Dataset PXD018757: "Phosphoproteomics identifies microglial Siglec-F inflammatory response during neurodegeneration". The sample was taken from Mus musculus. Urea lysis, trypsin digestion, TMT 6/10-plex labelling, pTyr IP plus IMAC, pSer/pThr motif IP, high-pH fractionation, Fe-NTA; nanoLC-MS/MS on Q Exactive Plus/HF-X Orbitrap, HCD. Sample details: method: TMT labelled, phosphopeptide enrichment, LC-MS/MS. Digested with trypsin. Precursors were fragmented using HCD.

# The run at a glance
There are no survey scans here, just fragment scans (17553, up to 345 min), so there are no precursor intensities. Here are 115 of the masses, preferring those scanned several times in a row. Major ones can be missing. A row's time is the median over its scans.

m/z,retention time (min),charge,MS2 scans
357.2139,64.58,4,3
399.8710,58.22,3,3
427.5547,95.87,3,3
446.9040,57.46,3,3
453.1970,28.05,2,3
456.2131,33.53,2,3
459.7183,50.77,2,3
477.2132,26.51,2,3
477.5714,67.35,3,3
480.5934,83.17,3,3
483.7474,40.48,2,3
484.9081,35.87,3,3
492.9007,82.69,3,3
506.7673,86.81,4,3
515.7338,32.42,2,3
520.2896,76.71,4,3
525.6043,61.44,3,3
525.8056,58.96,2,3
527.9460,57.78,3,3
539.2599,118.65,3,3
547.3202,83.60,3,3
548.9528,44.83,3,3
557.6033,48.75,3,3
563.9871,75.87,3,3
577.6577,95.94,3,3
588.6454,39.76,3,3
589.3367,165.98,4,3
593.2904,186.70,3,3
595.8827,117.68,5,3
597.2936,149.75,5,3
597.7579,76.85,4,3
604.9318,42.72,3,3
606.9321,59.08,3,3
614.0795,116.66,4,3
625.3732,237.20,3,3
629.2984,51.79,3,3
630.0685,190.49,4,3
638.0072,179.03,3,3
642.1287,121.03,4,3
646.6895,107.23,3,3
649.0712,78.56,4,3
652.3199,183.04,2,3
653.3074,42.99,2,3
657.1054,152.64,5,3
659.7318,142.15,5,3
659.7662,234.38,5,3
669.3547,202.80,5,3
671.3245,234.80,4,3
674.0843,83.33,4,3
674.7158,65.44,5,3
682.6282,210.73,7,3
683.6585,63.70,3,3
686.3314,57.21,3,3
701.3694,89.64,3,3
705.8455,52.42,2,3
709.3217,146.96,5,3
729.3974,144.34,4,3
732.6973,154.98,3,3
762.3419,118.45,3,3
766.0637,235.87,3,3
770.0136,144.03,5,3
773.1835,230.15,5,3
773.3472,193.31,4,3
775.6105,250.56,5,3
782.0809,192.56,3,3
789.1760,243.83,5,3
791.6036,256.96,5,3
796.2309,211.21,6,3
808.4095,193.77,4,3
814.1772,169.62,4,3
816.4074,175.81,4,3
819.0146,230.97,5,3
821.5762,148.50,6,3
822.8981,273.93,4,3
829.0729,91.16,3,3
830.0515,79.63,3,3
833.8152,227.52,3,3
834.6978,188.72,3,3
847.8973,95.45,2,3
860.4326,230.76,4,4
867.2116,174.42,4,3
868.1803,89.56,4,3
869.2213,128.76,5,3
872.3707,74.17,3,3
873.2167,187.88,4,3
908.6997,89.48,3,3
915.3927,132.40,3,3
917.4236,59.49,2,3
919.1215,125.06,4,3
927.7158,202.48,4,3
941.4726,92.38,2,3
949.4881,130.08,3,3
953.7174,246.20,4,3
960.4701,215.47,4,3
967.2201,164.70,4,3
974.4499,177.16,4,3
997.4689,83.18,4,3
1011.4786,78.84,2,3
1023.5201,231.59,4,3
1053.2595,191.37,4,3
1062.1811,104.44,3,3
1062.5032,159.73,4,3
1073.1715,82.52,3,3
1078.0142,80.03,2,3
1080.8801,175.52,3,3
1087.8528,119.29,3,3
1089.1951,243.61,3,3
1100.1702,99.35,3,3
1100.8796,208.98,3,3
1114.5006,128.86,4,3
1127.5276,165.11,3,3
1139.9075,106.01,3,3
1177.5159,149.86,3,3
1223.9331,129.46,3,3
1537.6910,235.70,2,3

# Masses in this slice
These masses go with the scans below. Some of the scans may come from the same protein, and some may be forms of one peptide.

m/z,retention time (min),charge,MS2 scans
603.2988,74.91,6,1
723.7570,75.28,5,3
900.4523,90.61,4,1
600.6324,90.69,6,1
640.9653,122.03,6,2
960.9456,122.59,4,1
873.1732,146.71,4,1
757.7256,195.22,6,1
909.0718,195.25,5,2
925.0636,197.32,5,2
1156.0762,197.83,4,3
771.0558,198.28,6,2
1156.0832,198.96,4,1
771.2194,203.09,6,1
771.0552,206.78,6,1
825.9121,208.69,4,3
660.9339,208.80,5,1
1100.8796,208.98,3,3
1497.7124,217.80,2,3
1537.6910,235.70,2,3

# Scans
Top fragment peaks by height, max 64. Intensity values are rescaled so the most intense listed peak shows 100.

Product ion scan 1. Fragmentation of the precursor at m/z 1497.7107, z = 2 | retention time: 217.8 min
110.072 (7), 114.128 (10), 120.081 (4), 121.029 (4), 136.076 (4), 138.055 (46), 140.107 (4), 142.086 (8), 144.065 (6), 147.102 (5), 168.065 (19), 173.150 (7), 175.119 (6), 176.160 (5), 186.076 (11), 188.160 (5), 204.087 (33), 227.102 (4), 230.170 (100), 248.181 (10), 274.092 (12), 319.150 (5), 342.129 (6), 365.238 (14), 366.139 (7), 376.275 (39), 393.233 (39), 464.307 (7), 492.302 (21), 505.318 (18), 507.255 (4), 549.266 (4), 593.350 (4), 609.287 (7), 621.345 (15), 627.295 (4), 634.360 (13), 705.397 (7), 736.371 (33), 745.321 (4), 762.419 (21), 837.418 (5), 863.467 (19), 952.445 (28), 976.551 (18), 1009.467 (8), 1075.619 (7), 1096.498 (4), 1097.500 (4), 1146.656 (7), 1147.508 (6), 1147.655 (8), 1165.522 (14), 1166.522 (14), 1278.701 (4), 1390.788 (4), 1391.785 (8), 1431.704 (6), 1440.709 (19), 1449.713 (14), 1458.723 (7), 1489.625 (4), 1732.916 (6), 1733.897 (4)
Best hit: [+229.1629]-YVEDTDGSS[+79.9663]PEDLMAVLTGAEEK[+229.1629] (98%)
Protein: Reticulon-3 (Rtn3, Q9ES97)
Fragment annotation: y1 376.275; y2 505.318; y3 634.360; y4 705.397; y5 762.419; y6 863.467; y7 976.551; y8 1075.619; y9 1146.656; y11 1390.788; b1 393.233; b2 492.302; b3 621.345; b4 736.371; b5 837.418; b6 952.445; b7 1009.467; b8 1096.498; b9-98 1165.522; a1 365.238; a2 464.307; a3 593.350; int PE 227.102; int PED 342.129; imm. Y 136.076; tag ion 230.170; b8 13C 1097.500; y9 13C 1147.655; b9-98 13C 1166.522

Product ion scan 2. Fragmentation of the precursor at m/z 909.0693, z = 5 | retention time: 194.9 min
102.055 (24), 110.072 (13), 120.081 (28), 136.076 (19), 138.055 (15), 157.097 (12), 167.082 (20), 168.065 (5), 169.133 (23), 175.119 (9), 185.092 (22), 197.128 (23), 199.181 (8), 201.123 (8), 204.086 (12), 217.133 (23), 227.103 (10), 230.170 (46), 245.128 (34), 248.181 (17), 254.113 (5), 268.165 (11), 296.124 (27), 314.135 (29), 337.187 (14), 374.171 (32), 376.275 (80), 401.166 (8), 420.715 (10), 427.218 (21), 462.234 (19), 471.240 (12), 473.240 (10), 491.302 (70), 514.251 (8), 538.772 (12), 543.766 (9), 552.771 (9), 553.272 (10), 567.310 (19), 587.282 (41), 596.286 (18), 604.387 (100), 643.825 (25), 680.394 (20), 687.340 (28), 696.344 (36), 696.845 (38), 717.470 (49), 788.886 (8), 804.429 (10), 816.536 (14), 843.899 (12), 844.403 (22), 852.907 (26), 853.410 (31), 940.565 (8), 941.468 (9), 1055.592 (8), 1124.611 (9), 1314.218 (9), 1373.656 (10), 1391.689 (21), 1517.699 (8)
Best hit: [+229.1629]-AEHIC[+57.0215]TYSLSPSELPVASVEK[+229.1629]DSPES[+79.9663]PFEVIIDK[+229.1629] (35%); alternatively [+229.1629]-AEHIC[+57.0215]TYSLSPSELPVASVEK[+229.1629]DS[+79.9663]PESPFEVIIDK[+229.1629] (30%); alternatively [+229.1629]-AEHIC[+57.0215]TYSLSPSELPVAS[+79.9663]VEK[+229.1629]DSPESPFEVIIDK[+229.1629] (10%); alternatively [+229.1629]-AEHIC[+57.0215]TYSLSPS[+79.9663]ELPVASVEK[+229.1629]DSPESPFEVIIDK[+229.1629] (5%)
The site of the modification is ambiguous.
Protein: Reticulon-3 (Rtn3, Q9ES97)
Fragment annotation, taking the likeliest candidate: y1 376.275; y2 491.302; y3 604.387; y4 717.470; y5 816.536; b3 567.310; b4 680.394; b5^2 420.715; b6 941.468; b6^2 471.240; b7^2 552.771; b8^2 596.286; b10 1391.689; b10^2 696.344; b13^2 852.907; b6-18^2 462.234; b7-18^2 543.766; b8-18^2 587.282; b9-18^2 643.825; b10-18^2 687.340; b13-18^2 843.899; int SP-28 157.097; int SP-18 167.082; int PV-28 169.133; int SP 185.092; int PV 197.128; int SL 201.123; int PF-28 217.133; int PE 227.103; int PF 245.128; int PVA 268.165; int PSE-18 296.124; int PSE 314.135; int PFE 374.171; int SPSE 401.166; int PSEL 427.218; int PFEV 473.240; imm. E 102.055; imm. H 110.072; imm. F 120.081; imm. Y 136.076; tag ion 230.170; b7^2 13C 553.272; b10^2 13C 696.845; b13-18^2 13C 844.403; b13^2 13C 853.410

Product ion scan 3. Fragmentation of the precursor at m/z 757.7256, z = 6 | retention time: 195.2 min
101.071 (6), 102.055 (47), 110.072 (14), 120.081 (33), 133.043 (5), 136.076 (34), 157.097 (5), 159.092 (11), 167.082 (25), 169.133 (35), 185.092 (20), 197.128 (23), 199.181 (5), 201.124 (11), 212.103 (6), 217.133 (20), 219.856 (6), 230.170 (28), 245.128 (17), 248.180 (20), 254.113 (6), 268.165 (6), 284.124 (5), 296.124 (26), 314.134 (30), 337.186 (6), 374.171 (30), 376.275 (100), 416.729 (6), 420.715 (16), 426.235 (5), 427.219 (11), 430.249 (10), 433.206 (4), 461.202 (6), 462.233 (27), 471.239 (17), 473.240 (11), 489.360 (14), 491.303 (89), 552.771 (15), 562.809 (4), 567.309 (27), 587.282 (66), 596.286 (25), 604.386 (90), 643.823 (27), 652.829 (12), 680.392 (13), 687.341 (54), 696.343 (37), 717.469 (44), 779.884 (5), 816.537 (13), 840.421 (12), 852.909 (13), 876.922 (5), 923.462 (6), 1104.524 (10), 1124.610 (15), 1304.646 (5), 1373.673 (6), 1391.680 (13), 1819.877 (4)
Best hit: [+229.1629]-AEHIC[+57.0215]TYSLSPSELPVASVEK[+229.1629]DSPES[+79.9663]PFEVIIDK[+229.1629] (40%); alternatively [+229.1629]-AEHIC[+57.0215]TYSLSPSELPVASVEK[+229.1629]DS[+79.9663]PESPFEVIIDK[+229.1629] (35%); alternatively [+229.1629]-AEHIC[+57.0215]TYSLSPSELPVAS[+79.9663]VEK[+229.1629]DSPESPFEVIIDK[+229.1629] (10%)
The site of the modification is ambiguous.
Protein: Reticulon-3 (Rtn3, Q9ES97)
Fragment annotation, taking the likeliest candidate: y1 376.275; y2 491.303; y3 604.386; y4 717.469; y5 816.537; b2 430.249; b3 567.309; b4 680.392; b5 840.421; b5^2 420.715; b6^2 471.239; b7 1104.524; b7^2 552.771; b8^2 596.286; b9 1304.646; b9^2 652.829; b10 1391.680; b10^2 696.343; b13^2 852.909; b6-18 923.462; b6-18^2 462.233; b8-18^2 587.282; b9-18^2 643.823; b10-18 1373.673; b10-18^2 687.341; int SP-28 157.097; int SP-18 167.082; int PV-28 169.133; int SP 185.092; int PV 197.128; int SL 201.124; int PF-28 217.133; int PF 245.128; int PVA 268.165; int PSE-18 296.124; int PSE 314.134; int PFE 374.171; int PSEL 427.219; int PFEV 473.240; imm. E 102.055; imm. H 110.072; imm. F 120.081; imm. C(cam) 133.043; imm. Y 136.076; tag ion 230.170

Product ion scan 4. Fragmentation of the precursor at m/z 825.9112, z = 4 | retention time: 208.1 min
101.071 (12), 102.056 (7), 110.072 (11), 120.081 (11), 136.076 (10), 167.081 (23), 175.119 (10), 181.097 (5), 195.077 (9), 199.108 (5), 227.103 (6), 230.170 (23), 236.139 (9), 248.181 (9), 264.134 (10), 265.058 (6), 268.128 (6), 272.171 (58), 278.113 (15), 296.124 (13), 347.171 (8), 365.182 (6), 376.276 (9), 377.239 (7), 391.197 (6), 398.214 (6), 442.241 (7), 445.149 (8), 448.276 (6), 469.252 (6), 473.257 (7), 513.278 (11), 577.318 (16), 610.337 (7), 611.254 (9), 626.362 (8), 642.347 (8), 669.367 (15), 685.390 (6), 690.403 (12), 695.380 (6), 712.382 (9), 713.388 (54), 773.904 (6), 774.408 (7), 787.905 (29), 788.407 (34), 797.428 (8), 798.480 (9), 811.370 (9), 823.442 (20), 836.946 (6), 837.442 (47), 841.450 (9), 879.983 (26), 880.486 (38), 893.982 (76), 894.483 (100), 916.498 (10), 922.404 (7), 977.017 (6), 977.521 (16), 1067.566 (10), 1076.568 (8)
Best hit: [+229.1629]-FAELPEFRPEEVLPS[+79.9663]PTLQSLATS[+79.9663]PR (85%); alternatively [+229.1629]-FAELPEFRPEEVLPSPT[+79.9663]LQSLATS[+79.9663]PR (10%); alternatively [+229.1629]-FAELPEFRPEEVLPS[+79.9663]PTLQSLAT[+79.9663]SPR (5%)
The site of the modification is ambiguous.
Protein: Protein capicua homolog (Cic, Q924A2)
Fragment annotation, taking the likeliest candidate: y1 175.119; y2 272.171; y5 611.254; y7 811.370; b1 377.239; b2 448.276; b3 577.318; b4 690.403; b6 916.498; b8^2 610.337; b11^2 787.905; b12^2 837.442; b13^2 893.982; y4-98 442.241; y5-98 513.278; y6-98 626.362; y7-98 713.388; y8-98 841.450; y8-17 922.404; b15-98^2 977.017; int PT-18 181.097; int PT 199.108; int PE 227.103; int PS[+79.9663] 265.058; imm. Q 101.071; imm. E 102.056; imm. F 120.081; tag ion 230.170; b11^2 13C 788.407; b13^2 13C 894.483

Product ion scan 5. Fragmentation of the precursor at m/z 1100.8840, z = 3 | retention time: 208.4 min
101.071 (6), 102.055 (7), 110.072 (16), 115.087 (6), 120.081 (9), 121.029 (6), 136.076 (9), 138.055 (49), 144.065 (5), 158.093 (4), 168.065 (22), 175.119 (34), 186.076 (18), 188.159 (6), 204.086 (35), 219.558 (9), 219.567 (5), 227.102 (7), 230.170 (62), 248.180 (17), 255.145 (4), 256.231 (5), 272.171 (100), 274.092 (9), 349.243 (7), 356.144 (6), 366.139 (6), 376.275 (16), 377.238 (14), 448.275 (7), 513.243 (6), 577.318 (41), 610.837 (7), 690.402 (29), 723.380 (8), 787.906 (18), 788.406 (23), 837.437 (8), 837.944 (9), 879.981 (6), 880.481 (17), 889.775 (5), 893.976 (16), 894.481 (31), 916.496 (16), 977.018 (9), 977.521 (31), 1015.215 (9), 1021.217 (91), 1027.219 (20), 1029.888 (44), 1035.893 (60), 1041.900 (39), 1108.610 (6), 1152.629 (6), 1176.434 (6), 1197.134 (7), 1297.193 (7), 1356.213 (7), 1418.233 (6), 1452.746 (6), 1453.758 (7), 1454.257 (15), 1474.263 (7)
The same neutral mass as scan 4, in a different charge state and at about the same time. Recurring here: that scan's b3, b4, b6, b11^2, b12^2, b13^2, y1 and y2.
Best hit: [+229.1629]-FAELPEFRPEEVLPS[+79.9663]PTLQSLATS[+79.9663]PR (55%); alternatively [+229.1629]-FAELPEFRPEEVLPS[+79.9663]PTLQS[+79.9663]LATSPR (20%); alternatively [+229.1629]-FAELPEFRPEEVLPS[+79.9663]PT[+79.9663]LQSLATSPR (5%)
The site of the modification is ambiguous.
Protein: Protein capicua homolog (Cic, Q924A2)
Fragment annotation, taking the likeliest candidate: y1 175.119; y2 272.171; b1 377.238; b2 448.275; b3 577.318; b4 690.402; b6 916.496; b10^2 723.380; b11^2 787.906; b12^2 837.437; b13^2 893.976; y1-17 158.093; y2-17 255.145; y11-98 1152.629; b15-98^2 977.018; a1 349.243; int PEE 356.144; imm. Q 101.071; imm. E 102.055; imm. F 120.081; tag ion 230.170; b11^2 13C 788.406; b12^2 13C 837.944; b13^2 13C 894.481

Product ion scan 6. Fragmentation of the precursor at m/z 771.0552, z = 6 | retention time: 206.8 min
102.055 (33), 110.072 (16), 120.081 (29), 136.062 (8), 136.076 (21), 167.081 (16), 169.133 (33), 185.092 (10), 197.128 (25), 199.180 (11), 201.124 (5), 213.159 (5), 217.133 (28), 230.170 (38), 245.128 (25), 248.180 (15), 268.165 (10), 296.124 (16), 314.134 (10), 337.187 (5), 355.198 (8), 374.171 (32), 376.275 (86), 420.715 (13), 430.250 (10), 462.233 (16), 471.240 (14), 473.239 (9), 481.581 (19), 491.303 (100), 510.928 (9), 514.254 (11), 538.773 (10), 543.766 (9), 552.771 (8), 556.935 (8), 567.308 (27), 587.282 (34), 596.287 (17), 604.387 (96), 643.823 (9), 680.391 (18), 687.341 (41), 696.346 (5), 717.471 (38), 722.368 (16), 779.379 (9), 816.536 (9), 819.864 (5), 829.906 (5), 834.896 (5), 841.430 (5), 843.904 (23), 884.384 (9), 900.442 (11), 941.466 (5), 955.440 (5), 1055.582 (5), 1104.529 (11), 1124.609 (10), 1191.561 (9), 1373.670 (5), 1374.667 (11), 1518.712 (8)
Best hit: [+229.1629]-AEHIC[+57.0215]TYSLS[+79.9663]PSELPVASVEK[+229.1629]DS[+79.9663]PESPFEVIIDK[+229.1629] (35%); alternatively [+229.1629]-AEHIC[+57.0215]TYSLS[+79.9663]PSELPVASVEK[+229.1629]DSPES[+79.9663]PFEVIIDK[+229.1629] (25%); alternatively [+229.1629]-AEHIC[+57.0215]TYSLS[+79.9663]PSELPVAS[+79.9663]VEK[+229.1629]DSPESPFEVIIDK[+229.1629] (10%)
The site of the modification is ambiguous.
Protein: Reticulon-3 (Rtn3, Q9ES97), if the peptide is right
Fragment annotation, taking the likeliest candidate: y1 376.275; y2 491.303; y3 604.387; y4 717.471; y5 816.536; b2 430.250; b3 567.308; b4 680.391; b5^2 420.715; b6 941.466; b6^2 471.240; b7 1104.529; b7^2 552.771; b8 1191.561; b8^2 596.287; b6-18^2 462.233; b7-18^2 543.766; b8-18^2 587.282; b9-18^2 643.823; b10-98 1373.670; b10-98^2 687.341; b12-98^2 779.379; b13-98^2 843.904; b14-98^2 900.442; int PS-18 167.081; int PV-28 169.133; int PS 185.092; int PV 197.128; int SL 201.124; int VI 213.159; int PF-28 217.133; int PF 245.128; int PVA 268.165; int PSE-18 296.124; int PSE 314.134; int PVAS 355.198; int PFE 374.171; int PFEV 473.239; imm. E 102.055; imm. H 110.072; imm. F 120.081; imm. Y 136.076; tag ion 230.170

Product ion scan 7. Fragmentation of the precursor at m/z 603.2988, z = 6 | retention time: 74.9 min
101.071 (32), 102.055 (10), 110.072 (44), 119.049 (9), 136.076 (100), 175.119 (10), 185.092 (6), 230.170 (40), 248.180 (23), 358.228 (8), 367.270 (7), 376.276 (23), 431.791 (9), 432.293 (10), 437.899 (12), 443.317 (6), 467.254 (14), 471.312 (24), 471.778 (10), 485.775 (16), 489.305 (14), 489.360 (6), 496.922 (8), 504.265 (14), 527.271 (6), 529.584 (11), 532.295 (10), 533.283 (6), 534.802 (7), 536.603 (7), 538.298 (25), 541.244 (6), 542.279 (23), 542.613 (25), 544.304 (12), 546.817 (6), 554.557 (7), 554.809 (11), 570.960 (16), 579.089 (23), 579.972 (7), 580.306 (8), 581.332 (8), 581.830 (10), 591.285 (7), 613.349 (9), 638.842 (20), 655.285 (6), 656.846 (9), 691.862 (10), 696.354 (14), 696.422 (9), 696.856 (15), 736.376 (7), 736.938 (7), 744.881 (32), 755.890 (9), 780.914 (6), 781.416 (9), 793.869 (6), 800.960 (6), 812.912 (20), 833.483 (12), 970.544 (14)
Best hit: [+229.1629]-AGIPQHHPPM[+15.9949]AQNLQYPDDS[+79.9663]DDEK[+229.1629]K[+229.1629] (99%)
Protein: Nectin-1 (Nectin1, Q9JKF6)
Fragment annotation: y1 376.276; y2^2 367.270; y3^2 431.791; y4^2 489.305; y5^2 546.817; y9^2 793.869; y9^3 529.584; b2 358.228; b3 471.312; b5 696.422; b6 833.483; b7 970.544; b7^2 485.775; b10^3 437.899; b11^2 691.862; b12^2 755.890; b12^3 504.265; b13^2 812.912; b13^3 542.279; b14^3 579.972; y6-98^2 581.332; y7-98^2 638.842; y8-98^2 696.354; y9-98^2 744.881; a3 443.317; int PPM[+15.9949]AQ 541.244; int PPM[+15.9949]AQN 655.285; imm. Q 101.071; imm. E 102.055; imm. H 110.072; imm. Y 136.076; tag ion 230.170; b13^3 13C 542.613; b14^3 13C 580.306; y6-98^2 13C 581.830; y8-98^2 13C 696.856

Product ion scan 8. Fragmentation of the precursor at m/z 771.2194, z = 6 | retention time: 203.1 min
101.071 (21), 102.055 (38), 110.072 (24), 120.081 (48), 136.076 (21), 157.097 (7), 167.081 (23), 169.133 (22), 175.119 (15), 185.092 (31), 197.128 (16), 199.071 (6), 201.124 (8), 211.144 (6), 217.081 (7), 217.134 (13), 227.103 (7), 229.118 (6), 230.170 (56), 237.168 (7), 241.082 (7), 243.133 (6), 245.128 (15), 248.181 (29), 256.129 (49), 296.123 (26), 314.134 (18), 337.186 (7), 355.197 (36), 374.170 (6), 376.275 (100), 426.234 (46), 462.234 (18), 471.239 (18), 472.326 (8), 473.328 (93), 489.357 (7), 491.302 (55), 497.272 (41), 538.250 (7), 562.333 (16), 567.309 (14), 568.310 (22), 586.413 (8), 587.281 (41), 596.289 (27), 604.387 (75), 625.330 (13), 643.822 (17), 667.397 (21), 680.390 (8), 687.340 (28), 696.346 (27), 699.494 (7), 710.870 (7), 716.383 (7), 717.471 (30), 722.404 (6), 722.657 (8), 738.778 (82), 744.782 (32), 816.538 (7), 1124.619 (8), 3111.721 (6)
Best hit: [+229.1629]-AEHIC[+57.0215]T[+79.9663]YSLSPSELPVASVEK[+229.1629]DSPES[+79.9663]PFEVIIDK[+229.1629] via the M+1 peak (15%); alternatively [+229.1629]-AEHIC[+57.0215]TYS[+79.9663]LSPSELPVASVEK[+229.1629]DSPES[+79.9663]PFEVIIDK[+229.1629] via the M+1 peak (15%); alternatively [+229.1629]-AEHIC[+57.0215]T[+79.9663]YSLSPSELPVASVEK[+229.1629]DS[+79.9663]PESPFEVIIDK[+229.1629] via the M+1 peak (15%); alternatively [+229.1629]-AEHIC[+57.0215]TYS[+79.9663]LSPSELPVASVEK[+229.1629]DS[+79.9663]PESPFEVIIDK[+229.1629] via the M+1 peak (15%)
The site of the modification is ambiguous.
Protein: Reticulon-3 (Rtn3, Q9ES97), if the peptide is right
Fragment annotation, taking the likeliest candidate: y1 376.275; y2 491.302; y3 604.387; y4 717.471; y5 816.538; b3 567.309; b4 680.390; b6-98^2 462.234; b8-98^2 587.281; b9-98^2 643.822; b10-98^2 687.340; int PSE-18 296.123; int PSE 314.134; int PVAS 355.197; int PFE 374.170; imm. E 102.055; imm. H 110.072; imm. F 120.081; imm. Y 136.076; tag ion 230.170; b3 13C 568.310

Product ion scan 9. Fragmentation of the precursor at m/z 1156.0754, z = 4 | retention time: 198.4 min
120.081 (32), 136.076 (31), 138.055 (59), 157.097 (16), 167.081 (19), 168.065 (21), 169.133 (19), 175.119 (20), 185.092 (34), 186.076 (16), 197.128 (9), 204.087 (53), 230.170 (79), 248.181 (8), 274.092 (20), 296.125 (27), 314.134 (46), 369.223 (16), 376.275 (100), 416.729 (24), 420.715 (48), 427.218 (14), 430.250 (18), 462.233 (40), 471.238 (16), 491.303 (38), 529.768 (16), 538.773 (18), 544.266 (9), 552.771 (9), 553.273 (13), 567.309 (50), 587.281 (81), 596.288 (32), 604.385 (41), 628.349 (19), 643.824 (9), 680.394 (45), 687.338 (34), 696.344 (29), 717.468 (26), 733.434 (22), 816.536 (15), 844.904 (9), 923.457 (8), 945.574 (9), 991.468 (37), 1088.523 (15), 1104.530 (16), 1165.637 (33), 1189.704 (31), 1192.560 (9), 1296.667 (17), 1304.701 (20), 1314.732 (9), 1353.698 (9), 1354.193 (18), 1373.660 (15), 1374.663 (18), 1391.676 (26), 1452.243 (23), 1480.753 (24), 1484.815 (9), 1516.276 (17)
Best hit: [+229.1629]-AEHIC[+57.0215]TYSLSPSELPVASVEK[+229.1629]DS[+79.9663]PES[+79.9663]PFEVIIDK[+229.1629] (55%); alternatively [+229.1629]-AEHIC[+57.0215]TYSLSPSELPVAS[+79.9663]VEK[+229.1629]DSPES[+79.9663]PFEVIIDK[+229.1629] (15%); alternatively [+229.1629]-AEHIC[+57.0215]TYSLSPS[+79.9663]ELPVASVEK[+229.1629]DSPES[+79.9663]PFEVIIDK[+229.1629] (10%); alternatively [+229.1629]-AEHIC[+57.0215]TYS[+79.9663]LSPSELPVASVEK[+229.1629]DSPES[+79.9663]PFEVIIDK[+229.1629] (5%)
The site of the modification is ambiguous.
Protein: Reticulon-3 (Rtn3, Q9ES97)
Fragment annotation, taking the likeliest candidate: y1 376.275; y2 491.303; y3 604.385; y4 717.468; y5 816.536; y6 945.574; y8 1189.704; b2 430.250; b3 567.309; b4 680.394; b5^2 420.715; b6^2 471.238; b7 1104.530; b7^2 552.771; b8^2 596.288; b10 1391.676; b10^2 696.344; y11-98 1484.815; y20-98^2 1353.698; b6-18 923.457; b6-18^2 462.233; b8-18^2 587.281; b9-18^2 643.824; b10-18 1373.660; b10-18^2 687.338; int SP-28 157.097; int SP-18 167.081; int PV-28 169.133; int SP 185.092; int PV 197.128; int PSE-18 296.125; int PSE 314.134; int PSEL 427.218; imm. F 120.081; imm. Y 136.076; tag ion 230.170; y20-98^2 13C 1354.193; b10-18 13C 1374.663

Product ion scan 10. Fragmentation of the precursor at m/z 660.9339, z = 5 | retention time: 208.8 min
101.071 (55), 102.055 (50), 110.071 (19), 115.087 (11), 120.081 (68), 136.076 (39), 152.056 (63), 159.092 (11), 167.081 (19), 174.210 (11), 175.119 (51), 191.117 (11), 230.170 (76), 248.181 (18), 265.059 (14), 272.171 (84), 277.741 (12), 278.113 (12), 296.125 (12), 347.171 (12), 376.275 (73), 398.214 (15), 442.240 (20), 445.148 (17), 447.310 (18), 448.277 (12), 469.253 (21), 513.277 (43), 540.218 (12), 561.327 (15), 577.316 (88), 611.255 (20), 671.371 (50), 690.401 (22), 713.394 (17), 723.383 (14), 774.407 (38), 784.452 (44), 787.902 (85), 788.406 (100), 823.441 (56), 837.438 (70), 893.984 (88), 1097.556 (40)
Best hit: [+229.1629]-FAELPEFRPEEVLPS[+79.9663]PTLQSLATS[+79.9663]PR (45%); alternatively [+229.1629]-FAELPEFRPEEVLPSPT[+79.9663]LQSLATS[+79.9663]PR (30%); alternatively [+229.1629]-FAELPEFRPEEVLPSPTLQS[+79.9663]LATS[+79.9663]PR (5%)
The site of the modification is ambiguous.
Protein: Protein capicua homolog (Cic, Q924A2), if the peptide is right
Fragment annotation, taking the likeliest candidate: y1 175.119; y2 272.171; y4 540.218; y5 611.255; b2 448.277; b3 577.316; b4 690.401; b10^2 723.383; b11^2 787.902; b12^2 837.438; b13^2 893.984; y4-98 442.240; y5-98 513.277; y7-98 713.394; int PS[+79.9663] 265.059; imm. Q 101.071; imm. E 102.055; imm. F 120.081; tag ion 230.170; b11^2 13C 788.406

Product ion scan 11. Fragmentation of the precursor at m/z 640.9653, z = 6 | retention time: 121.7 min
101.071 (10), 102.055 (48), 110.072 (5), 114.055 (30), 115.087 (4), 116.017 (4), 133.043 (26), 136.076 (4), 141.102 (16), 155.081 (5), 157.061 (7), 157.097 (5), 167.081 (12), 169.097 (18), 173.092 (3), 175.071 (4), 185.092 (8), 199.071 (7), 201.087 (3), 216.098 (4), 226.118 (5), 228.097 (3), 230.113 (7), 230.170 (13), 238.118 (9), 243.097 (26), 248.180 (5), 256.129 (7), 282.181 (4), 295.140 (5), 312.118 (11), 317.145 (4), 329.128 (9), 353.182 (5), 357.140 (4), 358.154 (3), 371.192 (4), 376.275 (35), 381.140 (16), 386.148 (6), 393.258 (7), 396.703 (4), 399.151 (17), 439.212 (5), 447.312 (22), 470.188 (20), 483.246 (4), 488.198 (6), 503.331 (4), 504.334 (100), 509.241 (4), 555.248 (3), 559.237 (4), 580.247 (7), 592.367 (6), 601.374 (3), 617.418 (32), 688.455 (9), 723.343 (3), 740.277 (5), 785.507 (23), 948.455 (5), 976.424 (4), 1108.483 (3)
Best hit: [+42.0106]-AESSAATQS[+79.9663]PSVSSSSSGAEPSALGGGGGSPGAC[+57.0215]PALGAK[+229.1629] (50%); alternatively [+42.0106]-AESSAATQSPSVSSSSSGAEPSALGGGGGS[+79.9663]PGAC[+57.0215]PALGAK[+229.1629] (15%)
The site of the modification is ambiguous.
Protein: Reticulon-3 (Rtn3, Q9ES97), if the peptide is right
Fragment annotation, taking the likeliest candidate: y1 376.275; y2 447.312; y3 504.334; y4 617.418; y5 688.455; y6 785.507; y6^2 393.258; b1 114.055; b2 243.097; b5 488.198; b6 559.237; b3-18 312.118; b4-18 399.151; b5-18 470.188; int PA-28 141.102; int PG 155.081; int SS-18 157.061; int PS-28 157.097; int PS-18 167.081; int PA 169.097; int AT 173.092; int SS 175.071; int PS 185.092; int AE 201.087; int SGA 216.098; int PGA 226.118; int TQ 230.113; int PSA-18 238.118; int PSA 256.129; int PAL 282.181; int SSAA 317.145; int AC[+57.0215]P 329.128; int PSVS 371.192; int PGAC[+57.0215] 386.148; imm. Q 101.071; imm. E 102.055; imm. C(cam) 133.043; tag ion 230.170

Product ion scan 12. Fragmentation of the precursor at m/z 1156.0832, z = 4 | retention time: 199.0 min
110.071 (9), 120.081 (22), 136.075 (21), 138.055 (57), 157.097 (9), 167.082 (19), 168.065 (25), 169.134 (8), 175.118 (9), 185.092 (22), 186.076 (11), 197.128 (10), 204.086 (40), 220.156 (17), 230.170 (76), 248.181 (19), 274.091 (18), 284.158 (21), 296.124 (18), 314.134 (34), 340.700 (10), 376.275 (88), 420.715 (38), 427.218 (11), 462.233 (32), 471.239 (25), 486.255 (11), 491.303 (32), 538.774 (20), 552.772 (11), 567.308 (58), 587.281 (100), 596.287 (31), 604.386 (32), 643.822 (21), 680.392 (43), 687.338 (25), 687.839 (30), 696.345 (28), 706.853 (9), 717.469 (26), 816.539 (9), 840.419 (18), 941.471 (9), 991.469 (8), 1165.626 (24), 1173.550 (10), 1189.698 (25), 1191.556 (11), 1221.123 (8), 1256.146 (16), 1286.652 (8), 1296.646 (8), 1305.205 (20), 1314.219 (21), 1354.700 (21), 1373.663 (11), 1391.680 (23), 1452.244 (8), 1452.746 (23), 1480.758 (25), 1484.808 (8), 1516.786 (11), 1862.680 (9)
Best hit: [+229.1629]-AEHIC[+57.0215]TYSLSPSELPVASVEK[+229.1629]DS[+79.9663]PES[+79.9663]PFEVIIDK[+229.1629] (45%); alternatively [+229.1629]-AEHIC[+57.0215]TYSLSPS[+79.9663]ELPVASVEK[+229.1629]DSPES[+79.9663]PFEVIIDK[+229.1629] (15%); alternatively [+229.1629]-AEHIC[+57.0215]TYSLSPSELPVAS[+79.9663]VEK[+229.1629]DSPES[+79.9663]PFEVIIDK[+229.1629] (10%); alternatively [+229.1629]-AEHIC[+57.0215]TYSLSPS[+79.9663]ELPVASVEK[+229.1629]DS[+79.9663]PESPFEVIIDK[+229.1629] (5%)
The site of the modification is ambiguous.
Protein: Reticulon-3 (Rtn3, Q9ES97), if the peptide is right
Fragment annotation, taking the likeliest candidate: y1 376.275; y2 491.303; y3 604.386; y4 717.469; y5 816.539; y8 1189.698; b3 567.308; b3^2 284.158; b4 680.392; b4^2 340.700; b5 840.419; b5^2 420.715; b6 941.471; b6^2 471.239; b7^2 552.772; b8 1191.556; b8^2 596.287; b10 1391.680; b10^2 696.345; y11-98 1484.808; b6-18^2 462.233; b8-18 1173.550; b8-18^2 587.281; b9-18^2 643.822; b10-18 1373.663; b10-18^2 687.338; int SP-28 157.097; int SP-18 167.082; int PV-28 169.134; int SP 185.092; int PV 197.128; int PSE-18 296.124; int PSE 314.134; int PSEL 427.218; imm. H 110.071; imm. F 120.081; imm. Y 136.075; tag ion 230.170; b10-18^2 13C 687.839

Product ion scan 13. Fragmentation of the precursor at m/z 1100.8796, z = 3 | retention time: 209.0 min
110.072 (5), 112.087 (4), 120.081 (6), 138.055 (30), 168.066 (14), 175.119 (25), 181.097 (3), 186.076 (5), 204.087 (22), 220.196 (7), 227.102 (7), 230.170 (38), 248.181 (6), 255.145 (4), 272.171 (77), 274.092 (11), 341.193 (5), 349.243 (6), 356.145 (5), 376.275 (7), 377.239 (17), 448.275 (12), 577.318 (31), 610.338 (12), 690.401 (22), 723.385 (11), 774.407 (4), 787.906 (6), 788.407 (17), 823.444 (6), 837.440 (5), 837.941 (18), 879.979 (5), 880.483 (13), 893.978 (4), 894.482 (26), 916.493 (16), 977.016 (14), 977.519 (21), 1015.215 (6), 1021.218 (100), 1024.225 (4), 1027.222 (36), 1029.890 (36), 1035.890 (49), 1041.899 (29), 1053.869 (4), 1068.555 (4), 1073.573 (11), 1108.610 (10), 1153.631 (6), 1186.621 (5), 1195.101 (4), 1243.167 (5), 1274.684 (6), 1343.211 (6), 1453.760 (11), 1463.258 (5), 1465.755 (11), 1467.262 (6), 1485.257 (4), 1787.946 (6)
Same neutral mass as scan 4, at another charge. Shared peaks include that scan's b4, b6, b8^2, b11^2, b12^2, b13^2, y1 and y2.
Best hit: [+229.1629]-FAELPEFRPEEVLPS[+79.9663]PTLQSLATS[+79.9663]PR (75%); alternatively [+229.1629]-FAELPEFRPEEVLPSPTLQS[+79.9663]LATS[+79.9663]PR (5%)
The site of the modification is ambiguous.
Protein: Protein capicua homolog (Cic, Q924A2)
Fragment annotation, taking the likeliest candidate: y1 175.119; y2 272.171; b1 377.239; b2 448.275; b3 577.318; b4 690.401; b6 916.493; b8^2 610.338; b10^2 723.385; b11^2 787.906; b12^2 837.440; b13^2 893.978; y2-17 255.145; y3-98 341.193; b15-98^2 977.016; a1 349.243; int PEE 356.145; imm. R-17 112.087; imm. F 120.081; tag ion 230.170; b15-98^2 13C 977.519

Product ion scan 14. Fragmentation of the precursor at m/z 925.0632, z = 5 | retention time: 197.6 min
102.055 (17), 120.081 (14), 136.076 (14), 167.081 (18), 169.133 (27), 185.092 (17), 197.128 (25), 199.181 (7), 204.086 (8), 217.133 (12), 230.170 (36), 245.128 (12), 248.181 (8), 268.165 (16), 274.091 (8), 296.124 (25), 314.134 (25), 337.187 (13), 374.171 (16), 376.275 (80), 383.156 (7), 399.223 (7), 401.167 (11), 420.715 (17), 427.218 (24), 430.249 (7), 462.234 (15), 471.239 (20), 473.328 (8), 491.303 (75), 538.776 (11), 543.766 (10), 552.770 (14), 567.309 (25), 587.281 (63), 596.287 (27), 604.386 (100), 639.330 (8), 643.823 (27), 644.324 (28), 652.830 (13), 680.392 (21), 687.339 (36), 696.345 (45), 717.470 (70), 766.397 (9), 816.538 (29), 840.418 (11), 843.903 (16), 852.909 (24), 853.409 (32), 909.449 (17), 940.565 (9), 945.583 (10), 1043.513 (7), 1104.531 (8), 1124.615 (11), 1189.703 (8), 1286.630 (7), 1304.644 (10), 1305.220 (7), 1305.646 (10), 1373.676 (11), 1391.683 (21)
Best hit: [+229.1629]-AEHIC[+57.0215]TYSLSPSELPVASVEK[+229.1629]DS[+79.9663]PES[+79.9663]PFEVIIDK[+229.1629] (55%); alternatively [+229.1629]-AEHIC[+57.0215]TYSLSPSELPVAS[+79.9663]VEK[+229.1629]DS[+79.9663]PESPFEVIIDK[+229.1629] (20%); alternatively [+229.1629]-AEHIC[+57.0215]TYSLSPSELPVAS[+79.9663]VEK[+229.1629]DSPES[+79.9663]PFEVIIDK[+229.1629] (15%)
The site of the modification is ambiguous.
Protein: Reticulon-3 (Rtn3, Q9ES97)
Fragment annotation, taking the likeliest candidate: y1 376.275; y2 491.303; y3 604.386; y4 717.470; y5 816.538; y6 945.583; y8 1189.703; b2 430.249; b3 567.309; b4 680.392; b5 840.418; b5^2 420.715; b6^2 471.239; b7 1104.531; b7^2 552.770; b8^2 596.287; b9 1304.644; b9^2 652.830; b10 1391.683; b10^2 696.345; b13^2 852.909; b14^2 909.449; b6-18^2 462.234; b7-18^2 543.766; b8-18^2 587.281; b9-18 1286.630; b9-18^2 643.823; b10-18 1373.676; b10-18^2 687.339; b13-18^2 843.903; int SP-18 167.081; int PV-28 169.133; int SP 185.092; int PV 197.128; int PF-28 217.133; int PF 245.128; int PVA 268.165; int PSE-18 296.124; int PSE 314.134; int PFE 374.171; int SPSE 401.167; int PSEL 427.218; imm. E 102.055; imm. F 120.081; imm. Y 136.076; tag ion 230.170; b9-18^2 13C 644.324; b13^2 13C 853.409; b9 13C 1305.646

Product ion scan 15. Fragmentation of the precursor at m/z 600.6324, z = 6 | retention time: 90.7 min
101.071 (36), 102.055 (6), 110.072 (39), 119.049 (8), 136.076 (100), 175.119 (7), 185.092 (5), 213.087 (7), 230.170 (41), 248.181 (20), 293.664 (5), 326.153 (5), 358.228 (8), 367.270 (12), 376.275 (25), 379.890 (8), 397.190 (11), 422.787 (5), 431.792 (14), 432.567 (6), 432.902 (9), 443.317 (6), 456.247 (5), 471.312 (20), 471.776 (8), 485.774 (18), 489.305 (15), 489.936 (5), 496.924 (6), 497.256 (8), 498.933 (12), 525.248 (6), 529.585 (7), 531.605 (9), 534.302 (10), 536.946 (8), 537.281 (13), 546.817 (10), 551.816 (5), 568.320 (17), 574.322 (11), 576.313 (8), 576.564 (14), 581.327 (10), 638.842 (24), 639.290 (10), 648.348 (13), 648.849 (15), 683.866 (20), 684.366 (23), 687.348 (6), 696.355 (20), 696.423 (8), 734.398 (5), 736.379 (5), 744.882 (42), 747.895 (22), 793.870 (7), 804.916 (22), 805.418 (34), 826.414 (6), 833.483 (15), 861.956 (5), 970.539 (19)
Compared with scan 7, this peptide measures about 16.00 Da lighter. The peaks in common include scan 7's b7^2, y1, y2^2, y3^2, y4^2, y5^2, y9^2 and y9^3. Moved by the same mass, divided by the ion's charge: scan 7's b10^3 to 432.567, b11^2 to 683.866, b12^2 to 747.895, b12^3 to 498.933, b13^2 to 804.916.
Best hit: [+229.1629]-AGIPQHHPPMAQNLQYPDDS[+79.9663]DDEK[+229.1629]K[+229.1629] (99%)
Protein: Nectin-1 (Nectin1, Q9JKF6)
Fragment annotation: y1 376.275; y2^2 367.270; y3^2 431.792; y4^2 489.305; y5^2 546.817; y9^2 793.870; y9^3 529.585; b2 358.228; b3 471.312; b5 696.423; b6 833.483; b7 970.539; b7^2 485.774; b8^2 534.302; b10^2 648.348; b10^3 432.567; b11^2 683.866; b11^3 456.247; b12^2 747.895; b12^3 498.933; b13^2 804.916; b13^3 536.946; y3-18^2 422.787; y6-98^2 581.327; y7-98^2 638.842; y8-98^2 696.355; y9-98^2 744.882; y10-98^2 826.414; a3 443.317; int PD-28 185.092; int PD 213.087; int PPM 326.153; int PPMA 397.190; int PPMAQ 525.248; int PPMAQN 639.290; imm. Q 101.071; imm. E 102.055; imm. H 110.072; imm. Y 136.076; tag ion 230.170; b10^3 13C 432.902; b13^3 13C 537.281; b10^2 13C 648.849; b11^2 13C 684.366; b13^2 13C 805.418

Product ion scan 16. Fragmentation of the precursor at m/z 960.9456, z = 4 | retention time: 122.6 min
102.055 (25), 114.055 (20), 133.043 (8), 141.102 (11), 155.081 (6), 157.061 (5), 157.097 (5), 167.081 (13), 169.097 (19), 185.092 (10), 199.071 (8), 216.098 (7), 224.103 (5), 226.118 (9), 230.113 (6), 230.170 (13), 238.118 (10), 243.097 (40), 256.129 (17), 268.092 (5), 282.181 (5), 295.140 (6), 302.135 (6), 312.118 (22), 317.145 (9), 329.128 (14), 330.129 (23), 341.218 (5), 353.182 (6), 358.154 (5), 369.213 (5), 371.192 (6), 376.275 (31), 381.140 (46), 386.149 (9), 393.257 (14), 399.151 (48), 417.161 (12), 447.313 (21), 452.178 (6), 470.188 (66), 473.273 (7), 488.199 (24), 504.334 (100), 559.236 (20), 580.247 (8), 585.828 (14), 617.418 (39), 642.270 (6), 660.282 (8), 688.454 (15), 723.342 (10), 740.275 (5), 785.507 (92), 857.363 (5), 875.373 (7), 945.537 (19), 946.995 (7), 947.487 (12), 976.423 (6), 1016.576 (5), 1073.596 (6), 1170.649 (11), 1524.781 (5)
Best hit: [+42.0106]-AESSAATQSPSVSSSSSGAEPSALGGGGGS[+79.9663]PGAC[+57.0215]PALGAK[+229.1629] (50%); alternatively [+42.0106]-AESSAATQSPSVSSSSSGAEPS[+79.9663]ALGGGGGSPGAC[+57.0215]PALGAK[+229.1629] (10%); alternatively [+42.0106]-AESSAATQSPS[+79.9663]VSSSSSGAEPSALGGGGGSPGAC[+57.0215]PALGAK[+229.1629] (5%); alternatively [+42.0106]-AESSAATQS[+79.9663]PSVSSSSSGAEPSALGGGGGSPGAC[+57.0215]PALGAK[+229.1629] (5%)
The site of the modification is ambiguous.
Protein: Reticulon-3 (Rtn3, Q9ES97), if the peptide is right
Fragment annotation, taking the likeliest candidate: y1 376.275; y2 447.313; y3 504.334; y4 617.418; y5 688.454; y6 785.507; y6^2 393.257; y7 945.537; y7^2 473.273; y8 1016.576; y9 1073.596; y10 1170.649; y10^2 585.828; b1 114.055; b2 243.097; b3 330.129; b4 417.161; b5 488.199; b6 559.236; b7 660.282; b9 875.373; y16-98 1524.781; y20-98^2 946.995; b3-18 312.118; b4-18 399.151; b5-18 470.188; b7-18 642.270; b9-18 857.363; a3 302.135; int PA-28 141.102; int PG 155.081; int SP-28 157.097; int SP-18 167.081; int PA 169.097; int SP 185.092; int QS 216.098; int PGA 226.118; int TQ 230.113; int PSA-18 238.118; int PSA 256.129; int PAL 282.181; int TQS 317.145; int AC[+57.0215]P 329.128; int PSAL 369.213; int SPSV 371.192; int PGAC[+57.0215] 386.149; imm. E 102.055; imm. C(cam) 133.043; tag ion 230.170

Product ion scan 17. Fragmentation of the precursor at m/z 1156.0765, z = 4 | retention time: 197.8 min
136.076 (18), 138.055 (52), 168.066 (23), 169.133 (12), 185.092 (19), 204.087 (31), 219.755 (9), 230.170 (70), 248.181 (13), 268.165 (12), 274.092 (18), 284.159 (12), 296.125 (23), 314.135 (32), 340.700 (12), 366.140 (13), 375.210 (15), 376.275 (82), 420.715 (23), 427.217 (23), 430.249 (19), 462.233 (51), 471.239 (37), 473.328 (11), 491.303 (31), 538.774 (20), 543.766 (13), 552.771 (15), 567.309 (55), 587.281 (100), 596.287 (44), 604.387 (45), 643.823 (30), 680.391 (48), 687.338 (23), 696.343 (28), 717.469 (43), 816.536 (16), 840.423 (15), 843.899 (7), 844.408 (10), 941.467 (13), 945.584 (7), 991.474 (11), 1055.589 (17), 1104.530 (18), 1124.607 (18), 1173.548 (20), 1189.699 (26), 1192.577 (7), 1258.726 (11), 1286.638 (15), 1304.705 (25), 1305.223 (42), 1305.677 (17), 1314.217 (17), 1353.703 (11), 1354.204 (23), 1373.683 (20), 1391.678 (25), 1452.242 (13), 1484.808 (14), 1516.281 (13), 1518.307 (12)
Best hit: [+229.1629]-AEHIC[+57.0215]TYSLSPSELPVASVEK[+229.1629]DS[+79.9663]PES[+79.9663]PFEVIIDK[+229.1629] (30%); alternatively [+229.1629]-AEHIC[+57.0215]TYSLSPS[+79.9663]ELPVASVEK[+229.1629]DSPES[+79.9663]PFEVIIDK[+229.1629] (20%); alternatively [+229.1629]-AEHIC[+57.0215]TYS[+79.9663]LSPSELPVASVEK[+229.1629]DSPES[+79.9663]PFEVIIDK[+229.1629] (20%); alternatively [+229.1629]-AEHIC[+57.0215]TYSLSPSELPVAS[+79.9663]VEK[+229.1629]DSPES[+79.9663]PFEVIIDK[+229.1629] (10%)
The site of the modification is ambiguous.
Protein: Reticulon-3 (Rtn3, Q9ES97)
Fragment annotation, taking the likeliest candidate: y1 376.275; y2 491.303; y3 604.387; y4 717.469; y5 816.536; y6 945.584; y8 1189.699; b2 430.249; b3 567.309; b3^2 284.159; b4 680.391; b4^2 340.700; b5 840.423; b5^2 420.715; b6 941.467; b6^2 471.239; b7 1104.530; b7^2 552.771; b8^2 596.287; b10 1391.678; b10^2 696.343; y9-98 1258.726; y11-98 1484.808; y20-98^2 1353.703; b6-18^2 462.233; b7-18^2 543.766; b8-18 1173.548; b8-18^2 587.281; b9-18 1286.638; b9-18^2 643.823; b10-18 1373.683; b10-18^2 687.338; b13-18^2 843.899; int SP 185.092; int PVA 268.165; int PSE-18 296.125; int PSE 314.135; int PSEL 427.217; imm. Y 136.076; tag ion 230.170; b13-18^2 13C 844.408; y20-98^2 13C 1354.204

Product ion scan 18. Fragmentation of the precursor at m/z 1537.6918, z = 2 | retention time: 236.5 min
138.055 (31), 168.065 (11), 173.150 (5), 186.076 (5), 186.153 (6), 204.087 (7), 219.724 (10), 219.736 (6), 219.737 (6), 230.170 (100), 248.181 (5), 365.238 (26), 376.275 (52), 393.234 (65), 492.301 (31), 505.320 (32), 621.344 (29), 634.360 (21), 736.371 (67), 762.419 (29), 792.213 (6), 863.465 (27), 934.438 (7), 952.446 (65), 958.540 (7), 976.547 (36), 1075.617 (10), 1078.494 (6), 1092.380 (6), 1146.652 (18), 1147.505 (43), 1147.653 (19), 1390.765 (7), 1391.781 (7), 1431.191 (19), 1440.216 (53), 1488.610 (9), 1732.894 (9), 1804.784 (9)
Relative to scan 1, this peptide measures about 79.96 Da heavier. Shared peaks include that scan's y1, y2, y3, y5, y6, y7, y8 and y9.
Best hit: [+229.1629]-YVEDTDGS[+79.9663]S[+79.9663]PEDLMAVLTGAEEK[+229.1629] (98%)
Protein: Reticulon-3 (Rtn3, Q9ES97)
Fragment annotation: y1 376.275; y2 505.320; y3 634.360; y5 762.419; y6 863.465; y7 976.547; y8 1075.617; y9 1146.652; b1 393.234; b2 492.301; b3 621.344; b4 736.371; b6 952.446; y7-18 958.540; b6-18 934.438; b8-98 1078.494; a1 365.238; tag ion 230.170; y9 13C 1147.653

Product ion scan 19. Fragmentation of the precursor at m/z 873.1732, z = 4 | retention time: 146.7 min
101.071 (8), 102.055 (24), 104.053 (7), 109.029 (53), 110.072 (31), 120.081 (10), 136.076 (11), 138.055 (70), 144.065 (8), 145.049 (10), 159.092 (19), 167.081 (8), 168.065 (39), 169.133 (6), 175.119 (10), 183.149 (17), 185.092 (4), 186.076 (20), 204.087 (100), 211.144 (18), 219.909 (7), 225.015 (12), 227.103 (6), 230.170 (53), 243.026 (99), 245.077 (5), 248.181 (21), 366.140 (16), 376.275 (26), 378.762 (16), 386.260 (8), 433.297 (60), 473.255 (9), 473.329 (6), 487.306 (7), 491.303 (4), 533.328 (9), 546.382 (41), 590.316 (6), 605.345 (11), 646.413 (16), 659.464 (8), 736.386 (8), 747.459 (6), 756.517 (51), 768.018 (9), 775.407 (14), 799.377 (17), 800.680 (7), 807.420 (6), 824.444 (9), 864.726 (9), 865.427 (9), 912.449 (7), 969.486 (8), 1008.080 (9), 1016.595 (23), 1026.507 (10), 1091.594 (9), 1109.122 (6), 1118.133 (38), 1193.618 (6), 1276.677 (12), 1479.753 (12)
Best hit: [+229.1629]-ENPNDLGGWAAHGDRES[+79.9663]PADLLEMNDK[+229.1629] (90%)
Protein: Reticulon-3 (Rtn3, Q9ES97)
Fragment annotation: y1 376.275; y2 491.303; y3 605.345; y4 736.386; y5 865.427; y7 1091.594; b2 473.255; b5 799.377; b7 969.486; b8 1026.507; imm. E 102.055; imm. M 104.053; imm. H 110.072; imm. W 159.092; tag ion 230.170

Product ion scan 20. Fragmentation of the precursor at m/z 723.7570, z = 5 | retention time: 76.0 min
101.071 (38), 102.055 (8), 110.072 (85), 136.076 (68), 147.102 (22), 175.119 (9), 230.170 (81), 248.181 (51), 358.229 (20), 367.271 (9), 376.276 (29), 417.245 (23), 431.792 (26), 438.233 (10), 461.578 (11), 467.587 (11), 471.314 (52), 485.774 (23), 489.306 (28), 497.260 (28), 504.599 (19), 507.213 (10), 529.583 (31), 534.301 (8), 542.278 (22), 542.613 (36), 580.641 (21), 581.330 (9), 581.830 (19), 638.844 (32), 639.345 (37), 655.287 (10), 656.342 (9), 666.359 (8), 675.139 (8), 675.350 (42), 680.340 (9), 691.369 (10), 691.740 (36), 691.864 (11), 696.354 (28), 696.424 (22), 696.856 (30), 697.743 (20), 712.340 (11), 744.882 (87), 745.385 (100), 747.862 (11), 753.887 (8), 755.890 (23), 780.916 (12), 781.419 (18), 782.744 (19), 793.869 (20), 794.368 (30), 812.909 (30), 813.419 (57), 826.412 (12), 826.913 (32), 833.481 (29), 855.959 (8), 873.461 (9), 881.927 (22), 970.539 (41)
Same neutral mass as scan 7, in a different charge state. Shared peaks include scan 7's b13^2, b13^3, y1, y2^2, y3^2, y4^2, y9^2 and y9^3.
Best hit: [+229.1629]-AGIPQHHPPM[+15.9949]AQNLQYPDDS[+79.9663]DDEK[+229.1629]K[+229.1629] (99%)
Protein: Nectin-1 (Nectin1, Q9JKF6)
Fragment annotation: y1 376.276; y2^2 367.271; y3^2 431.792; y4^2 489.306; y9^2 793.869; y9^3 529.583; b2 358.229; b3 471.314; b5 696.424; b6 833.481; b6^2 417.245; b7 970.539; b7^2 485.774; b8^2 534.301; b10^2 656.342; b11^2 691.864; b11^3 461.578; b12^2 755.890; b13^2 812.909; b13^3 542.278; y6-98^2 581.330; y7-98^2 638.844; y8-98^2 696.354; y9-98^2 744.882; y10-98^2 826.412; int PPM[+15.9949]AQN 655.287; imm. Q 101.071; imm. E 102.055; imm. H 110.072; imm. Y 136.076; tag ion 230.170; b13^3 13C 542.613; y7-98^2 13C 639.345; y8-98^2 13C 696.856; y9-98^2 13C 745.385; y9^2 13C 794.368

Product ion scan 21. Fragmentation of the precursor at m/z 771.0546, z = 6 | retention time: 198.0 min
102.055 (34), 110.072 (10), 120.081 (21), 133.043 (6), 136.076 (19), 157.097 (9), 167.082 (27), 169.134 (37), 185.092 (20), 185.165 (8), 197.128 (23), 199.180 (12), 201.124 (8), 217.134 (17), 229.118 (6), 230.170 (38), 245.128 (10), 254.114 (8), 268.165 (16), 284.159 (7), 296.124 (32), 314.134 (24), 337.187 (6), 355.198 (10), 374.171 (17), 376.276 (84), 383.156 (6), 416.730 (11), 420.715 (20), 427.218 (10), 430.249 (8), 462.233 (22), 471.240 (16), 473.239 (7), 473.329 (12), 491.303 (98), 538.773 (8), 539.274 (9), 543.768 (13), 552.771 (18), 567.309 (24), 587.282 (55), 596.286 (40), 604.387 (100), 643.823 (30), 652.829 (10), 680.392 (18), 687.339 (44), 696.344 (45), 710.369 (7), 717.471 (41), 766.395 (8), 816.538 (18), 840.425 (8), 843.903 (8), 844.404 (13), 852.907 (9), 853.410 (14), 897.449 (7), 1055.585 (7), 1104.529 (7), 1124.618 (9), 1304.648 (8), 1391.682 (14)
Best hit: [+229.1629]-AEHIC[+57.0215]TYSLSPSELPVASVEK[+229.1629]DS[+79.9663]PES[+79.9663]PFEVIIDK[+229.1629] (30%); alternatively [+229.1629]-AEHIC[+57.0215]TYSLSPS[+79.9663]ELPVASVEK[+229.1629]DSPES[+79.9663]PFEVIIDK[+229.1629] (15%); alternatively [+229.1629]-AEHIC[+57.0215]TYSLSPS[+79.9663]ELPVASVEK[+229.1629]DS[+79.9663]PESPFEVIIDK[+229.1629] (15%); alternatively [+229.1629]-AEHIC[+57.0215]TYSLSPSELPVAS[+79.9663]VEK[+229.1629]DSPES[+79.9663]PFEVIIDK[+229.1629] (10%)
The site of the modification is ambiguous.
Protein: Reticulon-3 (Rtn3, Q9ES97), if the peptide is right
Fragment annotation, taking the likeliest candidate: y1 376.276; y2 491.303; y3 604.387; y4 717.471; y5 816.538; b2 430.249; b3 567.309; b3^2 284.159; b4 680.392; b5 840.425; b5^2 420.715; b6^2 471.240; b7 1104.529; b7^2 552.771; b8^2 596.286; b9 1304.648; b9^2 652.829; b10 1391.682; b10^2 696.344; b13^2 852.907; b6-18^2 462.233; b7-18^2 543.768; b8-18^2 587.282; b9-18^2 643.823; b10-18^2 687.339; b13-18^2 843.903; int SP-28 157.097; int SP-18 167.082; int PV-28 169.134; int SP 185.092; int PV 197.128; int SL 201.124; int PF-28 217.134; int VE 229.118; int PF 245.128; int PVA 268.165; int PSE-18 296.124; int PSE 314.134; int PVAS 355.198; int PFE 374.171; int PSEL 427.218; int PFEV 473.239; imm. E 102.055; imm. H 110.072; imm. F 120.081; imm. C(cam) 133.043; imm. Y 136.076; tag ion 230.170; b13-18^2 13C 844.404; b13^2 13C 853.410

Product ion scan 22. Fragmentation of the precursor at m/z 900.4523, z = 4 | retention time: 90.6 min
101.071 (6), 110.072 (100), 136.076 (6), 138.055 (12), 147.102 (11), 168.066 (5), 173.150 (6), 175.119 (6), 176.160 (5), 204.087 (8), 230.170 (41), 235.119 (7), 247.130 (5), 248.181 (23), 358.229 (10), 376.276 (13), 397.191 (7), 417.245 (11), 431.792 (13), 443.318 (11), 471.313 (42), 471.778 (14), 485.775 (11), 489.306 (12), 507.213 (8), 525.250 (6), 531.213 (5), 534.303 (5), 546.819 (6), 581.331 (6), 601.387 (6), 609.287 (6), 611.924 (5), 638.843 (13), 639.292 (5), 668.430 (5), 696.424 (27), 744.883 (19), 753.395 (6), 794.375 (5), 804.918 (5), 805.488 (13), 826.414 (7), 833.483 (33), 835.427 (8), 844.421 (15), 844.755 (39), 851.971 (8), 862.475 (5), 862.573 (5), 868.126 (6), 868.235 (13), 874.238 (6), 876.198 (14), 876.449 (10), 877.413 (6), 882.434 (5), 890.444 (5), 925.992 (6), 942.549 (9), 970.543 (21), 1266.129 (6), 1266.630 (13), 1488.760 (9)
Same neutral mass as scan 15, in a different charge state and at about the same time. Recurring here: scan 15's b7, b7^2, b8^2, b13^2, y1, y3^2, y4^2 and y5^2.
Best hit: [+229.1629]-AGIPQHHPPMAQNLQYPDDS[+79.9663]DDEK[+229.1629]K[+229.1629] (99%)
Protein: Nectin-1 (Nectin1, Q9JKF6)
Fragment annotation: y1 376.276; y3 862.573; y3^2 431.792; y4^2 489.306; y5^2 546.819; b2 358.229; b3 471.313; b5 696.424; b6 833.483; b6^2 417.245; b7 970.543; b7^2 485.775; b8^2 534.303; b13^2 804.918; y6-98^2 581.331; y7-98^2 638.843; y9-98 1488.760; y9-98^2 744.883; y10-98^2 826.414; y11-98^2 890.444; y18-98^2 1266.129; a3 443.318; a5 668.430; a6 805.488; a7 942.549; int HP 235.119; int PPMA 397.191; int PPMAQ 525.250; int PPMAQN 639.292; imm. Q 101.071; imm. H 110.072; imm. Y 136.076; tag ion 230.170; y18-98^2 13C 1266.630

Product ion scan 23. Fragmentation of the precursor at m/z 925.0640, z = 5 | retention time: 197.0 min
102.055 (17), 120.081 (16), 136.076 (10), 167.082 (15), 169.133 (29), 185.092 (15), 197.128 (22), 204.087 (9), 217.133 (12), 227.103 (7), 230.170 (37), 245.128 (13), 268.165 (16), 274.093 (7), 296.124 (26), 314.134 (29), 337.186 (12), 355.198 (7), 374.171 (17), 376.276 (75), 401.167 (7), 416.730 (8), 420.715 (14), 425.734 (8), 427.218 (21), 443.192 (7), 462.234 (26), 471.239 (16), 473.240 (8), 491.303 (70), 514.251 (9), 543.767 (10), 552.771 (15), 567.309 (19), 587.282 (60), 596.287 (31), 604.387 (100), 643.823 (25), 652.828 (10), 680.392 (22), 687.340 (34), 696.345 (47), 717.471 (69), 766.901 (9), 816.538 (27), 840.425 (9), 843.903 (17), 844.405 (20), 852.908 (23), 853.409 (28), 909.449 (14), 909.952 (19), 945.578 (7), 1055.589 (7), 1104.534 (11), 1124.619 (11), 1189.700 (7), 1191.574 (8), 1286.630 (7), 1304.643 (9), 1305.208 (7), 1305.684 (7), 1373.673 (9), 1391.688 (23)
Best hit: [+229.1629]-AEHIC[+57.0215]TYSLSPSELPVASVEK[+229.1629]DS[+79.9663]PES[+79.9663]PFEVIIDK[+229.1629] (60%); alternatively [+229.1629]-AEHIC[+57.0215]TYSLSPSELPVAS[+79.9663]VEK[+229.1629]DS[+79.9663]PESPFEVIIDK[+229.1629] (20%); alternatively [+229.1629]-AEHIC[+57.0215]TYSLSPSELPVAS[+79.9663]VEK[+229.1629]DSPES[+79.9663]PFEVIIDK[+229.1629] (15%)
The site of the modification is ambiguous.
Protein: Reticulon-3 (Rtn3, Q9ES97)
Fragment annotation, taking the likeliest candidate: y1 376.276; y2 491.303; y3 604.387; y4 717.471; y5 816.538; y6 945.578; y8 1189.700; b3 567.309; b4 680.392; b5 840.425; b5^2 420.715; b6^2 471.239; b7 1104.534; b7^2 552.771; b8 1191.574; b8^2 596.287; b9 1304.643; b9^2 652.828; b10 1391.688; b10^2 696.345; b13^2 852.908; b14^2 909.449; b6-18^2 462.234; b7-18^2 543.767; b8-18^2 587.282; b9-18 1286.630; b9-18^2 643.823; b10-18 1373.673; b10-18^2 687.340; b13-18^2 843.903; int SP-18 167.082; int PV-28 169.133; int SP 185.092; int PV 197.128; int PF-28 217.133; int PE 227.103; int PF 245.128; int PVA 268.165; int PSE-18 296.124; int PSE 314.134; int PVAS 355.198; int PFE 374.171; int SPSE 401.167; int PSEL 427.218; int PFEV 473.240; imm. E 102.055; imm. F 120.081; imm. Y 136.076; tag ion 230.170; b13-18^2 13C 844.405; b13^2 13C 853.409; b14^2 13C 909.952

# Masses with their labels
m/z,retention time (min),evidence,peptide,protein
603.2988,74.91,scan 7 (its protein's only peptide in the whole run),[+229.1629]-AGIPQHHPPM[+15.9949]AQNLQYPDDS[+79.9663]DDEK[+229.1629]K[+229.1629],Nectin1 (rests on one peptide)
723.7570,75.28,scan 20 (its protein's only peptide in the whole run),[+229.1629]-AGIPQHHPPM[+15.9949]AQNLQYPDDS[+79.9663]DDEK[+229.1629]K[+229.1629],Nectin1 (rests on one peptide)
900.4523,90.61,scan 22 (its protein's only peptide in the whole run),[+229.1629]-AGIPQHHPPMAQNLQYPDDS[+79.9663]DDEK[+229.1629]K[+229.1629],Nectin1 (rests on one peptide)
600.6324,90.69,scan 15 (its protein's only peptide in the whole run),[+229.1629]-AGIPQHHPPMAQNLQYPDDS[+79.9663]DDEK[+229.1629]K[+229.1629],Nectin1 (rests on one peptide)
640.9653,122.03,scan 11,[+42.0106]-AESSAATQS[+79.9663]PSVSSSSSGAEPSALGGGGGSPGAC[+57.0215]PALGAK[+229.1629] (uncertain),"Rtn3, if the peptide is right"
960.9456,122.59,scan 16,[+42.0106]-AESSAATQSPSVSSSSSGAEPSALGGGGGS[+79.9663]PGAC[+57.0215]PALGAK[+229.1629] (uncertain),"Rtn3, if the peptide is right"
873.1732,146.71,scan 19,[+229.1629]-ENPNDLGGWAAHGDRES[+79.9663]PADLLEMNDK[+229.1629],Rtn3
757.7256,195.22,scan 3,[+229.1629]-AEHIC[+57.0215]TYSLSPSELPVASVEK[+229.1629]DSPES[+79.9663]PFEVIIDK[+229.1629] (site uncertain),Rtn3
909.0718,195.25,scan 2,[+229.1629]-AEHIC[+57.0215]TYSLSPSELPVASVEK[+229.1629]DSPES[+79.9663]PFEVIIDK[+229.1629] (site uncertain),Rtn3
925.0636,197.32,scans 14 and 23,[+229.1629]-AEHIC[+57.0215]TYSLSPSELPVASVEK[+229.1629]DS[+79.9663]PES[+79.9663]PFEVIIDK[+229.1629] (site uncertain),Rtn3
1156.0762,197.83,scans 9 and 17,[+229.1629]-AEHIC[+57.0215]TYSLSPSELPVASVEK[+229.1629]DS[+79.9663]PES[+79.9663]PFEVIIDK[+229.1629] (site uncertain),Rtn3
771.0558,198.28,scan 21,[+229.1629]-AEHIC[+57.0215]TYSLSPSELPVASVEK[+229.1629]DS[+79.9663]PES[+79.9663]PFEVIIDK[+229.1629] (only a guess),"Rtn3, if the peptide is right"
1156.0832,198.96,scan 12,[+229.1629]-AEHIC[+57.0215]TYSLSPSELPVASVEK[+229.1629]DS[+79.9663]PES[+79.9663]PFEVIIDK[+229.1629] (only a guess),"Rtn3, if the peptide is right"
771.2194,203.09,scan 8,[+229.1629]-AEHIC[+57.0215]T[+79.9663]YSLSPSELPVASVEK[+229.1629]DSPES[+79.9663]PFEVIIDK[+229.1629] via the M+1 peak (only a guess),"Rtn3, if the peptide is right"
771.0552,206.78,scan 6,[+229.1629]-AEHIC[+57.0215]TYSLS[+79.9663]PSELPVASVEK[+229.1629]DS[+79.9663]PESPFEVIIDK[+229.1629] (only a guess),"Rtn3, if the peptide is right"
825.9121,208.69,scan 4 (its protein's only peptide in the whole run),[+229.1629]-FAELPEFRPEEVLPS[+79.9663]PTLQSLATS[+79.9663]PR (site uncertain),Cic (rests on one peptide)
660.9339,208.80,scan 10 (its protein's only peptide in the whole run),[+229.1629]-FAELPEFRPEEVLPS[+79.9663]PTLQSLATS[+79.9663]PR (only a guess),"Cic, if the peptide is right (rests on one peptide)"
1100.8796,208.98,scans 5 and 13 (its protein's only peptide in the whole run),[+229.1629]-FAELPEFRPEEVLPS[+79.9663]PTLQSLATS[+79.9663]PR (site uncertain),Cic (rests on one peptide)
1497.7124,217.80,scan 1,[+229.1629]-YVEDTDGSS[+79.9663]PEDLMAVLTGAEEK[+229.1629],Rtn3
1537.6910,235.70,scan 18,[+229.1629]-YVEDTDGS[+79.9663]S[+79.9663]PEDLMAVLTGAEEK[+229.1629],Rtn3

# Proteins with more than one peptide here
- Scans 1, 2, 3, 9, 14, 17, 18, 19 and 23: 3 peptides of Reticulon-3 (Rtn3, Q9ES97). These scans cover residues 208-241, 254-280 and 589-611 of its 964 residues. Scans 6, 8, 11, 12, 16 and 21 may belong here too.